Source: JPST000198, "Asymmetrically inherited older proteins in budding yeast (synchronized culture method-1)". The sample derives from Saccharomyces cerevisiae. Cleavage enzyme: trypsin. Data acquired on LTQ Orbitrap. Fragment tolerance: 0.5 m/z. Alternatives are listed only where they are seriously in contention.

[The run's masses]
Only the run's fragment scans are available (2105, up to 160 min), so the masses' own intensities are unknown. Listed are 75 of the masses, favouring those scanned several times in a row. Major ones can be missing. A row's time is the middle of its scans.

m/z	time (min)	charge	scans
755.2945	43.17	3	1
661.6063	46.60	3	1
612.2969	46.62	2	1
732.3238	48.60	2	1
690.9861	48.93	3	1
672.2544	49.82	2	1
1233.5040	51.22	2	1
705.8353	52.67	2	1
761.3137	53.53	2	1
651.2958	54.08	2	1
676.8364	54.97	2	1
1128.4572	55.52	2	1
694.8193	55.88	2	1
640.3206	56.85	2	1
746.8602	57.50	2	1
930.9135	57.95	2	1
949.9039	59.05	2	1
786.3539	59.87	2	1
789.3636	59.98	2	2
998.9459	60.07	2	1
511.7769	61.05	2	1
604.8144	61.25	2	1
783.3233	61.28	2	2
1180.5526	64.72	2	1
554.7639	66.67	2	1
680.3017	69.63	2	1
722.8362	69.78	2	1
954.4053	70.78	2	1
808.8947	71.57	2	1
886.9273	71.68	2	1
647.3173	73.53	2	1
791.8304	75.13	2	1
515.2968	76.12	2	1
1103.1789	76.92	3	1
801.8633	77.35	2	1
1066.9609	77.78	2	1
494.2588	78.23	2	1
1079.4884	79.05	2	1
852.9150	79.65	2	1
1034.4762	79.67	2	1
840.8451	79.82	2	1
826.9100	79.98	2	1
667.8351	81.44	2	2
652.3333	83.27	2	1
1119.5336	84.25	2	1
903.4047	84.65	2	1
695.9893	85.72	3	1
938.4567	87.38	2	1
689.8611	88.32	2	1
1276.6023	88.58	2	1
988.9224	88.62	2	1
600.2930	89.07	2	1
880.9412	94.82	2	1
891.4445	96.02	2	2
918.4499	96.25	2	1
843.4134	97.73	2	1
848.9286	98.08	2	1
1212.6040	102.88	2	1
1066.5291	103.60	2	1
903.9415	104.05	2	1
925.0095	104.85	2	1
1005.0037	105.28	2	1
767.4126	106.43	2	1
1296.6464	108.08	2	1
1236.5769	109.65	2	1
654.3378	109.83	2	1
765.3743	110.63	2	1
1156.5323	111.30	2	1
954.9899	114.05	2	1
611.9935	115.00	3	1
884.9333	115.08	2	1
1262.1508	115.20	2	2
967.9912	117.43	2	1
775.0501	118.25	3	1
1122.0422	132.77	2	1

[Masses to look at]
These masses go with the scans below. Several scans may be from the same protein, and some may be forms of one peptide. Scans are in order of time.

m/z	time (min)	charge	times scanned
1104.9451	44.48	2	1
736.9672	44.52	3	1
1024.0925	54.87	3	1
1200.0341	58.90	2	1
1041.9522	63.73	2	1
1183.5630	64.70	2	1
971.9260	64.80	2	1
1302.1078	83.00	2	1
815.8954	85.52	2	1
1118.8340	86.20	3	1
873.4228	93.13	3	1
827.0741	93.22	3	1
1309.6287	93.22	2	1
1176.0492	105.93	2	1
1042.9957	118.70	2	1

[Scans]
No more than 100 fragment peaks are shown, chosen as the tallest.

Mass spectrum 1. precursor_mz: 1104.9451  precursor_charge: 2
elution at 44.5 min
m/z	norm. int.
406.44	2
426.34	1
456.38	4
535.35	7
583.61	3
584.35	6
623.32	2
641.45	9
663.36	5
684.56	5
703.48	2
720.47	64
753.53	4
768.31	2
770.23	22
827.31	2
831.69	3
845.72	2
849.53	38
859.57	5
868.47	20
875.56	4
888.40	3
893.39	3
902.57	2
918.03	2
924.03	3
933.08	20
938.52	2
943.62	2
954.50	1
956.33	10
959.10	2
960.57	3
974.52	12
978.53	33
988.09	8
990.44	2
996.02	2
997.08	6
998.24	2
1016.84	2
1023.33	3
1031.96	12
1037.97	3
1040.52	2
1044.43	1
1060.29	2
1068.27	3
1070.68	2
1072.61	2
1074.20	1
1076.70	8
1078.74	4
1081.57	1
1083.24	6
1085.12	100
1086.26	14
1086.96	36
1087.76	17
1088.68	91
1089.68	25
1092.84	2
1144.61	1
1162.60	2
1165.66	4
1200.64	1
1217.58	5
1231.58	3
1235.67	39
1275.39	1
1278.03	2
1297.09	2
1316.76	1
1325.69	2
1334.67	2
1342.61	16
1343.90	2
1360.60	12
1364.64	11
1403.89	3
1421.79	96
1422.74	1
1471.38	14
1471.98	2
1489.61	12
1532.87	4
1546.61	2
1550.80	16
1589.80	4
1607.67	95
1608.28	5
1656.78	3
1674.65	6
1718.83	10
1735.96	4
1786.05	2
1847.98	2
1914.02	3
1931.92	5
Possible peptides:
1. ESQEQGEGEEQEEGQEQMK 99%
Protein: Ubiquitin carboxyl-terminal hydrolase 1 (UBP1, P25037)
Annotation: 535.35 -> y4, 663.36 -> y5, 720.47 -> y6, 849.53 -> y7, 978.53 -> y8, 1235.67 -> y10, 1364.64 -> y11, 1421.79 -> y12, 1550.80 -> y13, 1607.67 -> y14, 1735.96 -> y15, 868.47 -> y15 2+, 933.08 -> y16 2+, 997.08 -> y17 2+, 974.52 -> b9, 1231.58 -> b11, 1360.60 -> b12, 1489.61 -> b13, 1546.61 -> b14, 1674.65 -> b15, 1931.92 -> b17, 703.48 -> y6-NH3, 960.57 -> y8-H2O, 1217.58 -> y10-H2O, 1532.87 -> y13-H2O, 1589.80 -> y14-H2O, 1718.83 -> y15-NH3, 859.57 -> y15-H2O 2+, 1847.98 -> y16-NH3, 924.03 -> y16-H2O 2+, 988.09 -> y17-H2O 2+, 456.38 -> b4-H2O, 584.35 -> b5-H2O, 641.45 -> b6-H2O, 956.33 -> b9-H2O, 1342.61 -> b12-H2O, 1656.78 -> b15-H2O, 1422.74 -> y12 iso1

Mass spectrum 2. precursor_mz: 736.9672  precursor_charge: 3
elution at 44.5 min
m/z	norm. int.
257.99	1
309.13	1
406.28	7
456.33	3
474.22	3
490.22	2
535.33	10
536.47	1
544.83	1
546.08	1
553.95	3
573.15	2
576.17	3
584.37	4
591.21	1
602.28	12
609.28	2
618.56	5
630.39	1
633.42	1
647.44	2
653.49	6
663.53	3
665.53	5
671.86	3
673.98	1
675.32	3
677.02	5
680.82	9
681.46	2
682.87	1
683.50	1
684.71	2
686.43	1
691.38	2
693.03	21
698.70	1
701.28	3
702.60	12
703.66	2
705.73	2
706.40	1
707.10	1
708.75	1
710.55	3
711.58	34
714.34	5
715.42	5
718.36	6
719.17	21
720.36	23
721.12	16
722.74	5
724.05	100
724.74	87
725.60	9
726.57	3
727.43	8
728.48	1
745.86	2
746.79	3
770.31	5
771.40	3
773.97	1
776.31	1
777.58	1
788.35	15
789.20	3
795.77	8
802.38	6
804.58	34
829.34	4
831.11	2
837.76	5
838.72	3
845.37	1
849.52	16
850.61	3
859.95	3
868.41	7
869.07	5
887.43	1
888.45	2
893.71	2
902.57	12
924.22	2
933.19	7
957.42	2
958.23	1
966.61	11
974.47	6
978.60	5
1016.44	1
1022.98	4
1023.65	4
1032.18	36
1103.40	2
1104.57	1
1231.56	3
The same neutral mass as scan 1, in a different charge state and at about the same time. Shared peaks include that scan's b9, b11, y4, y6, y7, y8, y15 2+ and y16 2+.
Possible peptides:
1. ESQEQGEGEEQEEGQEQMK 99%
Protein: Ubiquitin carboxyl-terminal hydrolase 1 (UBP1, P25037)
Annotation: 406.28 -> y3, 535.33 -> y4, 720.36 -> y6, 849.52 -> y7, 978.60 -> y8, 553.95 -> y9 2+, 618.56 -> y10 2+, 711.58 -> y12 2+, 804.58 -> y14 2+, 868.41 -> y15 2+, 933.19 -> y16 2+, 474.22 -> b4, 602.28 -> b5, 788.35 -> b7, 974.47 -> b9, 1231.56 -> b11, 680.82 -> b12 2+, 902.57 -> b16 2+, 966.61 -> b17 2+, 1032.18 -> b18 2+, 702.60 -> y12-H2O 2+, 456.33 -> b4-H2O, 584.37 -> b5-H2O, 770.31 -> b7-H2O, 671.86 -> b12-H2O 2+, 1022.98 -> b18-H2O 2+, 536.47 -> y4 iso1, 789.20 -> b7 iso1, 850.61 -> y7 iso1

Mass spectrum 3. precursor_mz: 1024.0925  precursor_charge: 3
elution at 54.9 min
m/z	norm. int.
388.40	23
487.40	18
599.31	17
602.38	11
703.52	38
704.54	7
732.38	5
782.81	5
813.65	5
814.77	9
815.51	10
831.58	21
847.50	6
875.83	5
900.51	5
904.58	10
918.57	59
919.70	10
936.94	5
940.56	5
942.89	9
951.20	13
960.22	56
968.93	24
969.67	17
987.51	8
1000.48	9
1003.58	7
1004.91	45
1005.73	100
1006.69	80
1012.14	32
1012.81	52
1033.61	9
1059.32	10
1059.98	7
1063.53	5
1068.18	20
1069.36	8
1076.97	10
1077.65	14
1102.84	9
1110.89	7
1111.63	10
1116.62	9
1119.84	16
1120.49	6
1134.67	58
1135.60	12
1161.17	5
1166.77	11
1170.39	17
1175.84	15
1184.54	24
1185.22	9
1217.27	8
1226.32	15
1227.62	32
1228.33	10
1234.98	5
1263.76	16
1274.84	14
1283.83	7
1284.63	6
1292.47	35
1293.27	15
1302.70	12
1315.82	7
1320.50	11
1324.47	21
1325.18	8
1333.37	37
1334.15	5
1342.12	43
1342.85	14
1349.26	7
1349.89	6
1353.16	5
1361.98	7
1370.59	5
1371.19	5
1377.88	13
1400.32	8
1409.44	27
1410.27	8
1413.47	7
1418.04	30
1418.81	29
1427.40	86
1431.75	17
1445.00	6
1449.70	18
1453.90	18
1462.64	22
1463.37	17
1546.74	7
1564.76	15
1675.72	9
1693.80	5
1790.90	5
Possible peptides:
1. EDENEDTTEKEEDENEESSQTDVGIAK 99%
Protein: Tricalbin-3 (TCB3, Q03640)
Annotation: 388.40 -> y4, 487.40 -> y5, 602.38 -> y6, 703.52 -> y7, 831.58 -> y8, 918.57 -> y9, 1005.73 -> y10, 1134.67 -> y11, 1263.76 -> y12, 1377.88 -> y13, 940.56 -> y17 2+, 1004.91 -> y18 2+, 1119.84 -> y20 2+, 1170.39 -> y21 2+, 1227.62 -> y22 2+, 1349.26 -> y24 2+, 942.89 -> y25 3+, 732.38 -> b6, 1063.53 -> b9, 1320.50 -> b11, 1449.70 -> b12, 1564.76 -> b13, 782.81 -> b13 2+, 1693.80 -> b14, 847.50 -> b14 2+, 904.58 -> b15 2+, 968.93 -> b16 2+, 1033.61 -> b17 2+, 1076.97 -> b18 2+, 1120.49 -> b19 2+, 1184.54 -> b20 2+, 1234.98 -> b21 2+, 1342.12 -> b23 2+, 1370.59 -> b24 2+, 1427.40 -> b25 2+, 1462.64 -> b26 2+, 1116.62 -> y11-H2O, 1161.17 -> y21-H2O 2+, 599.31 -> b5-H2O, 1546.74 -> b13-H2O, 1675.72 -> b14-H2O, 960.22 -> b16-H2O 2+, 1068.18 -> b18-H2O 2+, 1333.37 -> b23-H2O 2+, 1453.90 -> b26-H2O 2+, 1292.47 -> y23 2+ or b22 2+, 704.54 -> y7 iso1, 919.70 -> y9 iso1, 1006.69 -> y10 iso1, 1135.60 -> y11 iso1

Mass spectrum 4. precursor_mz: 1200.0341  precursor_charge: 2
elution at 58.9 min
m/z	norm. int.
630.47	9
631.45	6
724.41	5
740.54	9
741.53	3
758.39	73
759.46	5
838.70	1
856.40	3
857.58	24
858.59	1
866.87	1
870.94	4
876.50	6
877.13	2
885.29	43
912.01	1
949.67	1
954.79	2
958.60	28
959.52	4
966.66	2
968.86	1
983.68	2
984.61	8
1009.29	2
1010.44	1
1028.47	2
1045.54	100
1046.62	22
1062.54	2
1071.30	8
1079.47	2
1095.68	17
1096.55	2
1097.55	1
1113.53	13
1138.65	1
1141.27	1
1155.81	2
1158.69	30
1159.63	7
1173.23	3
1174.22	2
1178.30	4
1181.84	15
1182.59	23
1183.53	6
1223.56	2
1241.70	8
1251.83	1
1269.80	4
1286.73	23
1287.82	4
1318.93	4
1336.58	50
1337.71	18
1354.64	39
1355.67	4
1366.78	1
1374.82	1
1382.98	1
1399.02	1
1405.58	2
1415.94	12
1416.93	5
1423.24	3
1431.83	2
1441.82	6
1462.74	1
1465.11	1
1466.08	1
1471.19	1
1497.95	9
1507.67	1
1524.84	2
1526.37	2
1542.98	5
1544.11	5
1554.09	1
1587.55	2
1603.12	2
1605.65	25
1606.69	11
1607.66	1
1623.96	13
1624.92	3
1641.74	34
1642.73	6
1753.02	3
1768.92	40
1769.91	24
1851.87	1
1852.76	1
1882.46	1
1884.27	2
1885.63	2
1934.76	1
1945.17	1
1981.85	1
Possible peptides:
1. EEQEDPQQEQISTVQENDPR 99%
Protein: Down-regulator of invasive growth 2 (DIG2, Q03373)
Annotation: 630.47 -> y5, 758.39 -> y6, 857.58 -> y7, 958.60 -> y8, 1045.54 -> y9, 1158.69 -> y10, 1286.73 -> y11, 1415.94 -> y12, 1768.92 -> y15, 885.29 -> y15 2+, 1071.30 -> y18 2+, 856.40 -> b7, 984.61 -> b8, 1113.53 -> b9, 1241.70 -> b10, 1354.64 -> b11, 1441.82 -> b12, 1641.74 -> b14, 1769.91 -> b15, 1028.47 -> y9-NH3, 1269.80 -> y11-NH3, 1336.58 -> b11-H2O, 759.46 -> y6 iso1, 858.59 -> y7 iso1, 959.52 -> y8 iso1, 1046.62 -> y9 iso1, 1159.63 -> y10 iso1, 1287.82 -> y11 iso1, 1337.71 -> b11-H2O iso1, 1355.67 -> b11 iso1, 1416.93 -> y12 iso1, 1642.73 -> b14 iso1

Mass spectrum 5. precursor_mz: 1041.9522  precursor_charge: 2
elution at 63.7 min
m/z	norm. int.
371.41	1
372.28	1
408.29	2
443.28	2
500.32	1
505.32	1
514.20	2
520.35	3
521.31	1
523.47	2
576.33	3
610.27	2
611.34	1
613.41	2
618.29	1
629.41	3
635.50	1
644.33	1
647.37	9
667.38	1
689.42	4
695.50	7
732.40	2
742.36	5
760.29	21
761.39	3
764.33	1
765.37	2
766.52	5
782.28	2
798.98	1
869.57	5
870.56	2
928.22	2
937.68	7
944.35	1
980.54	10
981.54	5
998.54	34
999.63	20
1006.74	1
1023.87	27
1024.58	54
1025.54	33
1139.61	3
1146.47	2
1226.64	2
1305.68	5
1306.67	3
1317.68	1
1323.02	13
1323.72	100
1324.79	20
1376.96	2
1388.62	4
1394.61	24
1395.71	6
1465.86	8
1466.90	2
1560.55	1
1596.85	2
Possible peptides:
1. IDEEMAAPSSDGNAGDDNLR[Label:13C(6)] 99%
Protein: Vacuolar lysine transporter YPQ1 (YPQ1, Q12010)
Annotation: 695.50 -> y6, 766.52 -> y7, 937.68 -> y9, 1139.61 -> y11, 1323.72 -> y13, 1394.61 -> y14, 1465.86 -> y15, 1596.85 -> y16, 928.22 -> y18 2+, 689.42 -> b6, 760.29 -> b7, 1146.47 -> b11, 1317.68 -> b13, 1388.62 -> b14, 1305.68 -> y13-H2O, 742.36 -> b7-H2O, 761.39 -> b7 iso1, 1324.79 -> y13 iso1, 1395.71 -> y14 iso1, 1466.90 -> y15 iso1

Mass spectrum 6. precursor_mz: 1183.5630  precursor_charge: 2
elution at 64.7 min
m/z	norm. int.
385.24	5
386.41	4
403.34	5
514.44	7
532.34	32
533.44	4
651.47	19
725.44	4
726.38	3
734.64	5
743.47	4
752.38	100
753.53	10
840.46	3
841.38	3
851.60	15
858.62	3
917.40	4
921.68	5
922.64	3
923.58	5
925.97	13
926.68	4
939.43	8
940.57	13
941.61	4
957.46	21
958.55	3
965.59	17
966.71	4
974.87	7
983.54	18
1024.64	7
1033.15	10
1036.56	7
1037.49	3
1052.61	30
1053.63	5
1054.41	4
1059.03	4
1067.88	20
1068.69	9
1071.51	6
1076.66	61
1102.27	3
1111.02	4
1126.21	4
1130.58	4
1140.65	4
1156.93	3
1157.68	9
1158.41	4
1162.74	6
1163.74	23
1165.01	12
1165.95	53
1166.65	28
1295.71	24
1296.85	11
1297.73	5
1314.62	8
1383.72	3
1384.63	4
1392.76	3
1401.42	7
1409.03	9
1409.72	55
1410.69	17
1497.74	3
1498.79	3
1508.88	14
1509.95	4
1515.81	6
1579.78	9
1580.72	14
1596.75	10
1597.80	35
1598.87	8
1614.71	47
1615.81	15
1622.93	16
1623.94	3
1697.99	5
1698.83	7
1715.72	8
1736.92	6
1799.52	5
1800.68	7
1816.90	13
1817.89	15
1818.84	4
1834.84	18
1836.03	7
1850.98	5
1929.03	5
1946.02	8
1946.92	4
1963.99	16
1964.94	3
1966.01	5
Possible peptides:
1. DVSVDNNNVNDQSNVTLEQQK[Label:13C(6)] 99%
Protein: General negative regulator of transcription subunit 3 (NOT3, P06102)
Annotation: 651.47 -> y5, 752.38 -> y6, 851.60 -> y7, 965.59 -> y8, 1052.61 -> y9, 1295.71 -> y11, 1409.72 -> y12, 1508.88 -> y13, 1622.93 -> y14, 1736.92 -> y15, 1850.98 -> y16, 925.97 -> y16 2+, 1966.01 -> y17, 983.54 -> y17 2+, 1033.15 -> y18 2+, 1076.66 -> y19 2+, 1126.21 -> y20 2+, 957.46 -> b9, 1071.51 -> b10, 1314.62 -> b12, 1515.81 -> b14, 1614.71 -> b15, 1715.72 -> b16, 1162.74 -> y10-H2O, 1163.74 -> y10-NH3, 1392.76 -> y12-NH3, 840.46 -> b8-H2O, 939.43 -> b9-H2O, 940.57 -> b9-NH3, 1383.72 -> b13-H2O, 1384.63 -> b13-NH3, 1497.74 -> b14-H2O, 1498.79 -> b14-NH3, 1596.75 -> b15-H2O, 1597.80 -> b15-NH3, 1698.83 -> b16-NH3, 753.53 -> y6 iso1, 941.61 -> b9-NH3 iso1, 958.55 -> b9 iso1, 966.71 -> y8 iso1, 1296.85 -> y11 iso1, 1410.69 -> y12 iso1, 1509.95 -> y13 iso1, 1598.87 -> b15-NH3 iso1, 1615.81 -> b15 iso1, 1623.94 -> y14 iso1

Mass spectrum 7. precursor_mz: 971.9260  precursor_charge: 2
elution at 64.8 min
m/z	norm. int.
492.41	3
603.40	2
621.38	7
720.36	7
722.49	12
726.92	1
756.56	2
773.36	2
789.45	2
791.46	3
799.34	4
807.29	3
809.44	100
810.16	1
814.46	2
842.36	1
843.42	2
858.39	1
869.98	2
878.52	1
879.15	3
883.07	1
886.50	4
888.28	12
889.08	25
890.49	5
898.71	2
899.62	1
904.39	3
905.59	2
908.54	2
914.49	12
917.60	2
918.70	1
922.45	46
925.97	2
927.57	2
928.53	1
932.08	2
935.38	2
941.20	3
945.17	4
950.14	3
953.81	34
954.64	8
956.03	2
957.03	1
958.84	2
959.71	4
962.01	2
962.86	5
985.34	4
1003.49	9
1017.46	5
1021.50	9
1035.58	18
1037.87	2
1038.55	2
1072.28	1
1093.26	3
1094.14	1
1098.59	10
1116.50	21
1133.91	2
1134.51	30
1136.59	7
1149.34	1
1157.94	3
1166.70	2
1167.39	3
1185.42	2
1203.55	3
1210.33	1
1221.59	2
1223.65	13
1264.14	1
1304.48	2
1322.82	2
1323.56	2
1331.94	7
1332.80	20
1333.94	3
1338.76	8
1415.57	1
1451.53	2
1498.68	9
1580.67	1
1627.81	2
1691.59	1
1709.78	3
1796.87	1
Possible peptides:
1. VSEEC[Carbamidomethyl]DSTLISTEEESK 99%
Protein: Altered inheritance of mitochondria protein 21 (AIM21, P40563)
Annotation: 492.41 -> y4, 621.38 -> y5, 722.49 -> y6, 809.44 -> y7, 922.45 -> y8, 1035.58 -> y9, 1136.59 -> y10, 1223.65 -> y11, 1338.76 -> y12, 1498.68 -> y13, 879.15 -> y15 2+, 720.36 -> b6, 807.29 -> b7, 908.54 -> b8, 1021.50 -> b9, 1134.51 -> b10, 1221.59 -> b11, 1709.78 -> b15, 791.46 -> y7-H2O, 869.98 -> y15-H2O 2+, 890.49 -> b8-H2O, 1003.49 -> b9-H2O, 1116.50 -> b10-H2O, 1203.55 -> b11-H2O

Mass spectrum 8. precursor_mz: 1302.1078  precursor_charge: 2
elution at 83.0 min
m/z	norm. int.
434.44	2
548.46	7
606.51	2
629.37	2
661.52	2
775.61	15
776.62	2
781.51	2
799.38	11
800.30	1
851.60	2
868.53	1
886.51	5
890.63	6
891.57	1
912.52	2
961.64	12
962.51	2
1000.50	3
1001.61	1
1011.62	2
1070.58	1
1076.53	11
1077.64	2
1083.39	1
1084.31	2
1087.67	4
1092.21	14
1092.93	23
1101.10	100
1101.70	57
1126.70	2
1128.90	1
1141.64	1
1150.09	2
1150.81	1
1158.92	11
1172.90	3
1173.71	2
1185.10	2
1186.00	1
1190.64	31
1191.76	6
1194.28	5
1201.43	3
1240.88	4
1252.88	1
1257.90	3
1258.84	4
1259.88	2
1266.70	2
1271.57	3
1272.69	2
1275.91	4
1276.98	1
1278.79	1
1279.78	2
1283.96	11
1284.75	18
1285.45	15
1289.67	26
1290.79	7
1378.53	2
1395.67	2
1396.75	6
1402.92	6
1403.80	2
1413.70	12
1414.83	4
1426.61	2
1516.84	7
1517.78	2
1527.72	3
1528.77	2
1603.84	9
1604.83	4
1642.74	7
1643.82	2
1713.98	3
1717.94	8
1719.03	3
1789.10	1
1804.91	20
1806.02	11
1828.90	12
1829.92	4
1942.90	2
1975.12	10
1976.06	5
Possible peptides:
1. SEADPEGLSNSNIVNDADNINSISK 99%
Protein: Inositol hexakisphosphate and diphosphoinositol-pentakisphosphate kinase (VIP1, Q06685)
Annotation: 548.46 -> y5, 775.61 -> y7, 890.63 -> y8, 961.64 -> y9, 1076.53 -> y10, 1190.64 -> y11, 1289.67 -> y12, 1402.92 -> y13, 1516.84 -> y14, 1603.84 -> y15, 1717.94 -> y16, 1804.91 -> y17, 1975.12 -> y19, 1101.10 -> y21 2+, 1158.92 -> y22 2+, 1194.28 -> y23 2+, 1258.84 -> y24 2+, 629.37 -> b6, 799.38 -> b8, 886.51 -> b9, 1000.50 -> b10, 1087.67 -> b11, 1201.43 -> b12, 1413.70 -> b14, 1527.72 -> b15, 1642.74 -> b16, 1713.98 -> b17, 1828.90 -> b18, 1942.90 -> b19, 1271.57 -> y12-H2O, 1092.21 -> y21-H2O 2+, 1185.10 -> y23-H2O 2+, 1396.75 -> b14-NH3, 776.62 -> y7 iso1, 800.30 -> b8 iso1, 891.57 -> y8 iso1, 962.51 -> y9 iso1, 1001.61 -> b10 iso1, 1077.64 -> y10 iso1, 1191.76 -> y11 iso1, 1290.79 -> y12 iso1, 1403.80 -> y13 iso1, 1414.83 -> b14 iso1, 1517.78 -> y14 iso1, 1528.77 -> b15 iso1, 1604.83 -> y15 iso1, 1643.82 -> b16 iso1, 1719.03 -> y16 iso1, 1806.02 -> y17 iso1, 1829.92 -> b18 iso1, 1976.06 -> y19 iso1

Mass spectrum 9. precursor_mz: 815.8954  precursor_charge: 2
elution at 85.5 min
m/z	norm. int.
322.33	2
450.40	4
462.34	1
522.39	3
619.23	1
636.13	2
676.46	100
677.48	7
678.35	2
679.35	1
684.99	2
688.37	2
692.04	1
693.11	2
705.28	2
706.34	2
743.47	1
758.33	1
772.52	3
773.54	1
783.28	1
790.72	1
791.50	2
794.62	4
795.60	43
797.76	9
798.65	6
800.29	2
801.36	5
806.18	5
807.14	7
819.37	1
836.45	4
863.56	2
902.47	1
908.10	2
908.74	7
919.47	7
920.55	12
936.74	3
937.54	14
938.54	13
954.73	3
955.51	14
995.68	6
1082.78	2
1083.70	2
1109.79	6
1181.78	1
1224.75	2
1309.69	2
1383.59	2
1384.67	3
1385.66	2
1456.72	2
Possible peptides:
1. FDGSDNSILPEGAFR[Label:13C(6)] 75%
Protein: Ribosome quality control complex subunit 2 (RQC2, Q12532), if the peptide is right
Annotation: 795.60 -> y7, 908.74 -> y8, 995.68 -> y9, 1109.79 -> y10, 684.99 -> y13 2+, 522.39 -> b5, 836.45 -> b8, 706.34 -> b7-NH3, 807.14 -> precursor-H2O 2+

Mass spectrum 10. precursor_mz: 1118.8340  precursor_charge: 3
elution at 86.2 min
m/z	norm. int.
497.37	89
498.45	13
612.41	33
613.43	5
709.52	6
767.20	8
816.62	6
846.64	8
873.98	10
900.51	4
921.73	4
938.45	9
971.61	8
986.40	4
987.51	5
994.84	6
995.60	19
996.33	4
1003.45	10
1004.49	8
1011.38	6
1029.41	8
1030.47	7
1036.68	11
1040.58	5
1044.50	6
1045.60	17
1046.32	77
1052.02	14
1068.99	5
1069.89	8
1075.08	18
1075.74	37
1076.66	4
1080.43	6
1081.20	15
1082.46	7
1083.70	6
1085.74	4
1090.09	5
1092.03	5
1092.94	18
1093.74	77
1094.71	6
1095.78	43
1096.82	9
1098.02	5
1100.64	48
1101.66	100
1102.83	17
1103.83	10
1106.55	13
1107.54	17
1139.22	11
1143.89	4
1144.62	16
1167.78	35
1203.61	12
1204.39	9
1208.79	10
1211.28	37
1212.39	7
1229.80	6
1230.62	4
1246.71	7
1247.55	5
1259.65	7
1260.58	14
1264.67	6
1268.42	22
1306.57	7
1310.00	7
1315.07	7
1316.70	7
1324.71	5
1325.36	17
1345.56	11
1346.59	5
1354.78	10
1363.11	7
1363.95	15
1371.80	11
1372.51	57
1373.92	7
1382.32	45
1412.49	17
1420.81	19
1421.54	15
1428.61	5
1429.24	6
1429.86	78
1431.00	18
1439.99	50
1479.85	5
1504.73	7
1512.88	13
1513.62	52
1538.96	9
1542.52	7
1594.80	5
Possible peptides:
1. NSQFDNNNSGSVTNEDVDTFSHVLDDPQPR[Label:13C(6)] 99%
Protein: Mannosyl phosphorylinositol ceramide synthase regulatory protein CSG2 (CSG2, P35206)
Annotation: 846.64 -> y7, 1082.46 -> y9, 1316.70 -> y11, 709.52 -> y12 2+, 767.20 -> y13 2+, 873.98 -> y15 2+, 938.45 -> y16 2+, 995.60 -> y17 2+, 1046.32 -> y18 2+, 1095.78 -> y19 2+, 1139.22 -> y20 2+, 1167.78 -> y21 2+, 1211.28 -> y22 2+, 1268.42 -> y23 2+, 1325.36 -> y24 2+, 1382.32 -> y25 2+, 1439.99 -> y26 2+, 1513.62 -> y27 2+, 1052.02 -> y28 3+, 1081.20 -> y29 3+, 1264.67 -> b12, 1093.74 -> b20 2+, 1538.96 -> b28 2+, 1003.45 -> b9-H2O or y27-H2O 3+

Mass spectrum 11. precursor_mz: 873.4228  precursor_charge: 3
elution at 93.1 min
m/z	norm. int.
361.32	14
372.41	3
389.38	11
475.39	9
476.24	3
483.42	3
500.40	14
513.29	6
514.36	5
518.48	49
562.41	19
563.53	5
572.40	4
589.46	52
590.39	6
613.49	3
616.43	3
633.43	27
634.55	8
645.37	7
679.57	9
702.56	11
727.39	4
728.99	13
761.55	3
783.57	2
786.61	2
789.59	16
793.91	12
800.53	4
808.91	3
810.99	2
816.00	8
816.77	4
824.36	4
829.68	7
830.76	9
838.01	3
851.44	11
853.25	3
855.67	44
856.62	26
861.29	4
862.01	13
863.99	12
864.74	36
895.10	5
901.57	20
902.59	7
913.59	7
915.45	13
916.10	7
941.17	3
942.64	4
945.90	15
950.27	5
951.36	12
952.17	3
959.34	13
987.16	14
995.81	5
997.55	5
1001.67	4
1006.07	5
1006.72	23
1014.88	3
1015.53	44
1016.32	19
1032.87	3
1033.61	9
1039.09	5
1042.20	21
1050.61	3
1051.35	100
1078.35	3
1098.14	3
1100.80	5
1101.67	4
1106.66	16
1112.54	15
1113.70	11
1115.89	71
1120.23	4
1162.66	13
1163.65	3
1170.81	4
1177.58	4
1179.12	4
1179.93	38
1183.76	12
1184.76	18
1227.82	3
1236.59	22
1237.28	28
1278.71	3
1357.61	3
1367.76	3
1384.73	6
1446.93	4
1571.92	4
Possible peptides:
1. EDLFKPVGEAAAEVEDESIAEQNK 99%
Protein: Zinc finger chaperone ZPR1 (ZPR1, P53303)
Annotation: 389.38 -> y3, 518.48 -> y4, 589.46 -> y5, 702.56 -> y6, 789.59 -> y7, 1033.61 -> y9, 1162.66 -> y10, 830.76 -> y23 3+, 633.43 -> b5, 829.68 -> b7, 679.57 -> b13 2+, 728.99 -> b14 2+, 915.45 -> b17 2+, 959.34 -> b18 2+, 1051.35 -> b20 2+, 1115.89 -> b21 2+, 1179.93 -> b22 2+, 500.40 -> y4-H2O, 572.40 -> y5-NH3, 901.57 -> y8-NH3, 616.43 -> b5-NH3, 1006.72 -> b19-H2O 2+, 1042.20 -> b20-H2O 2+, 1106.66 -> b21-H2O 2+, 1015.53 -> b19 2+ or b9, 590.39 -> y5 iso1, 634.55 -> b5 iso1, 902.59 -> y8-NH3 iso1, 1163.65 -> y10 iso1

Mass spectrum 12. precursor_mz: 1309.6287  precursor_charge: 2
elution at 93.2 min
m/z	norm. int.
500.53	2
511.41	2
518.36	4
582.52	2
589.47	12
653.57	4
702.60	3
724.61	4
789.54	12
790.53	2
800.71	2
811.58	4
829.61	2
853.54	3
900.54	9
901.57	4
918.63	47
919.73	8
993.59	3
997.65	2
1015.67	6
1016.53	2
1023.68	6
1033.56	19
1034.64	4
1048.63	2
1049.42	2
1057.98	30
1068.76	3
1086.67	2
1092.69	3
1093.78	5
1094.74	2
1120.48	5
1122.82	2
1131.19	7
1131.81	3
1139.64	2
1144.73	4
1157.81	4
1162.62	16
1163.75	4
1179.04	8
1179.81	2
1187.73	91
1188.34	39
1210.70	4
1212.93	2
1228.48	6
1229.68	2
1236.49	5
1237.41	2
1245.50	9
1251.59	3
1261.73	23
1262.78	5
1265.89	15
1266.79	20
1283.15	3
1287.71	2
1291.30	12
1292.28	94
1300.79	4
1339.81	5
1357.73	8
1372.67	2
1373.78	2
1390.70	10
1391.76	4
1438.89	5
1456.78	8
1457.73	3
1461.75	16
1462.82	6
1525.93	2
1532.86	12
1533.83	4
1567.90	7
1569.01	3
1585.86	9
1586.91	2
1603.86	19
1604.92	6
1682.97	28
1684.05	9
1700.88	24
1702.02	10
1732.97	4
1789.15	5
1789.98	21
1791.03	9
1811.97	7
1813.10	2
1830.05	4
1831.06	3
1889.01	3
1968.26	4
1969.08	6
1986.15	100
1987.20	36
Same neutral mass as scan 11, in a different charge state and at about the same time. The peaks in common include scan 11's b7, y4, y5, y7, y9 and y10.
Possible peptides:
1. EDLFKPVGEAAAEVEDESIAEQNK 99%
Protein: Zinc finger chaperone ZPR1 (ZPR1, P53303)
Annotation: 518.36 -> y4, 589.47 -> y5, 789.54 -> y7, 918.63 -> y8, 1033.56 -> y9, 1162.62 -> y10, 1261.73 -> y11, 1390.70 -> y12, 1461.75 -> y13, 1532.86 -> y14, 1603.86 -> y15, 1732.97 -> y16, 1789.98 -> y17, 1986.15 -> y19, 993.59 -> y19 2+, 1057.98 -> y20 2+, 1131.19 -> y21 2+, 1187.73 -> y22 2+, 1245.50 -> y23 2+, 829.61 -> b7, 1086.67 -> b10, 1157.81 -> b11, 1357.73 -> b13, 1456.78 -> b14, 1585.86 -> b15, 1700.88 -> b16, 1830.05 -> b17, 900.54 -> y8-H2O, 1144.73 -> y10-H2O, 1373.78 -> y12-NH3, 1969.08 -> y19-NH3, 811.58 -> b7-H2O, 997.65 -> b9-H2O, 1068.76 -> b10-H2O, 1210.70 -> b12-H2O, 1339.81 -> b13-H2O, 1438.89 -> b14-H2O, 1567.90 -> b15-H2O, 1682.97 -> b16-H2O, 1811.97 -> b17-H2O, 1300.79 -> precursor-H2O 2+, 790.53 -> y7 iso1, 919.73 -> y8 iso1, 1034.64 -> y9 iso1, 1163.75 -> y10 iso1, 1262.78 -> y11 iso1, 1391.76 -> y12 iso1, 1457.73 -> b14 iso1, 1462.82 -> y13 iso1, 1533.83 -> y14 iso1, 1604.92 -> y15 iso1, 1684.05 -> b16-H2O iso1, 1702.02 -> b16 iso1, 1791.03 -> y17 iso1, 1813.10 -> b17-H2O iso1, 1831.06 -> b17 iso1, 1987.20 -> y19 iso1

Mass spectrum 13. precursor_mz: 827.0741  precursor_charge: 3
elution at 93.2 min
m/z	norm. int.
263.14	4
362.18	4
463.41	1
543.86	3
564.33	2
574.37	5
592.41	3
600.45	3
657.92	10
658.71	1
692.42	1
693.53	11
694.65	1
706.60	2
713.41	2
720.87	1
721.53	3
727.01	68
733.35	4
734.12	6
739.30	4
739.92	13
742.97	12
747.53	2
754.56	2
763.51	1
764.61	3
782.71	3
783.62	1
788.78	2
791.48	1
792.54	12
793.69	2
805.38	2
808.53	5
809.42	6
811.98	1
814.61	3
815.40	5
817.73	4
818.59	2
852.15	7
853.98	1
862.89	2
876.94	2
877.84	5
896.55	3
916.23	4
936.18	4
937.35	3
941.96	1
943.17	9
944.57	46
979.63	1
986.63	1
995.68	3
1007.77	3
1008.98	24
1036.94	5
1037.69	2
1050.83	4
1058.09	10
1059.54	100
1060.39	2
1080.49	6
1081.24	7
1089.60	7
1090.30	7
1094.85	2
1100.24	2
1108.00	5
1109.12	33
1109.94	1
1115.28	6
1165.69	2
Possible peptides:
1. DFVTEGQLVVADIHSDGSVGDGQK[Label:13C(6)] 90%
Protein: Endoplasmic reticulum vesicle protein 25 (ERV25, P54837)
Annotation: 852.15 -> y17 2+, 916.23 -> y18 2+, 944.57 -> y19 2+, 1008.98 -> y20 2+, 1059.54 -> y21 2+, 1109.12 -> y22 2+, 739.92 -> y22 3+, 362.18 -> b3

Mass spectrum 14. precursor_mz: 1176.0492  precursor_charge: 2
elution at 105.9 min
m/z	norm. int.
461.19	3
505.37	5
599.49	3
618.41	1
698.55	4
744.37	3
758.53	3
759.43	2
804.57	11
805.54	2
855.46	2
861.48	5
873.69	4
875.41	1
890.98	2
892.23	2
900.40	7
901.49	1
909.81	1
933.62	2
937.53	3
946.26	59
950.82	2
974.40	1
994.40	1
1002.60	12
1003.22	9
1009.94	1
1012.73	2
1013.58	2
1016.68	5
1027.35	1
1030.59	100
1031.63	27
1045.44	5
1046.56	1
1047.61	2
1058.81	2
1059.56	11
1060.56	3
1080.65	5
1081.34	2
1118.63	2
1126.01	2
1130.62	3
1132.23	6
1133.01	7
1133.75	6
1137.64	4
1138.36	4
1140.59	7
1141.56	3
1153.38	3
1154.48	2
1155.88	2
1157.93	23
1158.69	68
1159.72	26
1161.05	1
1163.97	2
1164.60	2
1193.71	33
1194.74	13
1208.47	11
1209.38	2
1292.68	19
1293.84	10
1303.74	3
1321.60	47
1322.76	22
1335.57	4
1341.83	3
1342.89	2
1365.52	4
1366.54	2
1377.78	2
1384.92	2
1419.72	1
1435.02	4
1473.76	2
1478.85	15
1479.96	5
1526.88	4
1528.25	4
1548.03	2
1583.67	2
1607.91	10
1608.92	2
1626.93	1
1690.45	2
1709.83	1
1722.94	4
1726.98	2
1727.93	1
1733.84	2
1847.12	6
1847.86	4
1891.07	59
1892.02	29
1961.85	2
Possible peptides:
1. FAEIPADEWVYPEWIDENK 99%
Protein: Mannosyltransferase KTR6 (KTR6, P54070)
Annotation: 505.37 -> y4, 618.41 -> y5, 804.57 -> y6, 933.62 -> y7, 1030.59 -> y8, 1193.71 -> y9, 1292.68 -> y10, 1478.85 -> y11, 1607.91 -> y12, 1722.94 -> y13, 1891.07 -> y15, 946.26 -> y15 2+, 1002.60 -> y16 2+, 744.37 -> b7, 873.69 -> b8, 1059.56 -> b9, 1158.69 -> b10, 1321.60 -> b11, 1733.84 -> b14, 1847.12 -> b15, 1013.58 -> y8-NH3, 1140.59 -> b10-H2O, 1303.74 -> b11-H2O, 805.54 -> y6 iso1, 1031.63 -> y8 iso1, 1060.56 -> b9 iso1, 1141.56 -> b10-H2O iso1, 1159.72 -> b10 iso1, 1194.74 -> y9 iso1, 1293.84 -> y10 iso1, 1322.76 -> b11 iso1, 1479.96 -> y11 iso1, 1608.92 -> y12 iso1, 1892.02 -> y15 iso1

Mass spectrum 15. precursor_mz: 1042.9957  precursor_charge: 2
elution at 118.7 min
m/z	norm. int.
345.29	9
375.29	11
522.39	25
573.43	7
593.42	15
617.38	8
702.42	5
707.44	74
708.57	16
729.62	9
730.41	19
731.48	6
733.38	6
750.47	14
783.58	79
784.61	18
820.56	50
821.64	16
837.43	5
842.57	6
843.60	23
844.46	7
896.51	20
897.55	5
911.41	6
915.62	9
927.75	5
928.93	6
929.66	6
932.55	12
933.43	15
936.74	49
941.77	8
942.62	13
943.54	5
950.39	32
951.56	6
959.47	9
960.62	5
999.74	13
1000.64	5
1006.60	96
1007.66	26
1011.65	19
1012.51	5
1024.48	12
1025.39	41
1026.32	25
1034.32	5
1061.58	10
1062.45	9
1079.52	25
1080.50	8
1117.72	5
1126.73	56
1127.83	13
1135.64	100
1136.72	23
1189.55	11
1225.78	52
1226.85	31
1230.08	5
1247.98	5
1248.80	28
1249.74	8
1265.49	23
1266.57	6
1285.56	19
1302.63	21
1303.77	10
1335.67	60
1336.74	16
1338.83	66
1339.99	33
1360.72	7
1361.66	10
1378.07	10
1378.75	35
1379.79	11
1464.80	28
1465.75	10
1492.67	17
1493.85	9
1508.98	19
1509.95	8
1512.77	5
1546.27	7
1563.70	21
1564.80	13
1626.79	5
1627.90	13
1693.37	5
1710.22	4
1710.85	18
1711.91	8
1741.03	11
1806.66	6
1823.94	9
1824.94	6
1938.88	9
Possible peptides:
1. VENDYESLEWLNAFLDK 99%
Protein: Tricalbin-1 (TCB1, Q12466)
Annotation: 375.29 -> y3, 522.39 -> y4, 593.42 -> y5, 707.44 -> y6, 820.56 -> y7, 1006.60 -> y8, 1135.64 -> y9, 1248.80 -> y10, 1335.67 -> y11, 1464.80 -> y12, 1627.90 -> y13, 928.93 -> y15 2+, 750.47 -> b6, 837.43 -> b7, 950.39 -> b8, 1079.52 -> b9, 1265.49 -> b10, 1378.75 -> b11, 1492.67 -> b12, 1563.70 -> b13, 1710.85 -> b14, 1823.94 -> b15, 1938.88 -> b16, 1117.72 -> y9-H2O, 733.38 -> b6-NH3, 932.55 -> b8-H2O, 933.43 -> b8-NH3, 1061.58 -> b9-H2O, 1360.72 -> b11-H2O, 1361.66 -> b11-NH3, 708.57 -> y6 iso1, 821.64 -> y7 iso1, 951.56 -> b8 iso1, 1007.66 -> y8 iso1, 1080.50 -> b9 iso1, 1136.72 -> y9 iso1, 1249.74 -> y10 iso1, 1266.57 -> b10 iso1, 1336.74 -> y11 iso1, 1379.79 -> b11 iso1, 1465.75 -> y12 iso1, 1493.85 -> b12 iso1, 1564.80 -> b13 iso1, 1711.91 -> b14 iso1, 1824.94 -> b15 iso1

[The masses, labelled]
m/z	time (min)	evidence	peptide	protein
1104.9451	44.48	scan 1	ESQEQGEGEEQEEGQEQMK	UBP1
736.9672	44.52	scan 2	ESQEQGEGEEQEEGQEQMK	UBP1
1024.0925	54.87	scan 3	EDENEDTTEKEEDENEESSQTDVGIAK	TCB3
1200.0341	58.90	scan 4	EEQEDPQQEQISTVQENDPR	DIG2
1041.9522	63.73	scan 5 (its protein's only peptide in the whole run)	IDEEMAAPSSDGNAGDDNLR[Label:13C(6)]	YPQ1 (rests on one peptide)
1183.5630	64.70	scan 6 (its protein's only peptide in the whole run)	DVSVDNNNVNDQSNVTLEQQK[Label:13C(6)]	NOT3 (rests on one peptide)
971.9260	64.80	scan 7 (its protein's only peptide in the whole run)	VSEEC[Carbamidomethyl]DSTLISTEEESK	AIM21 (rests on one peptide)
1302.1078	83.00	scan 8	SEADPEGLSNSNIVNDADNINSISK	VIP1
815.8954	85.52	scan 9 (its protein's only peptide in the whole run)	FDGSDNSILPEGAFR[Label:13C(6)] (uncertain)	RQC2, if the peptide is right (rests on one peptide)
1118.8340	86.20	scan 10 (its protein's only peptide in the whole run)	NSQFDNNNSGSVTNEDVDTFSHVLDDPQPR[Label:13C(6)]	CSG2 (rests on one peptide)
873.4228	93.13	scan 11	EDLFKPVGEAAAEVEDESIAEQNK	ZPR1
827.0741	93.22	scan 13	DFVTEGQLVVADIHSDGSVGDGQK[Label:13C(6)]	ERV25
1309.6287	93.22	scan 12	EDLFKPVGEAAAEVEDESIAEQNK	ZPR1
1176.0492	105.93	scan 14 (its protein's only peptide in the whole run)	FAEIPADEWVYPEWIDENK	KTR6 (rests on one peptide)
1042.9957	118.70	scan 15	VENDYESLEWLNAFLDK	TCB1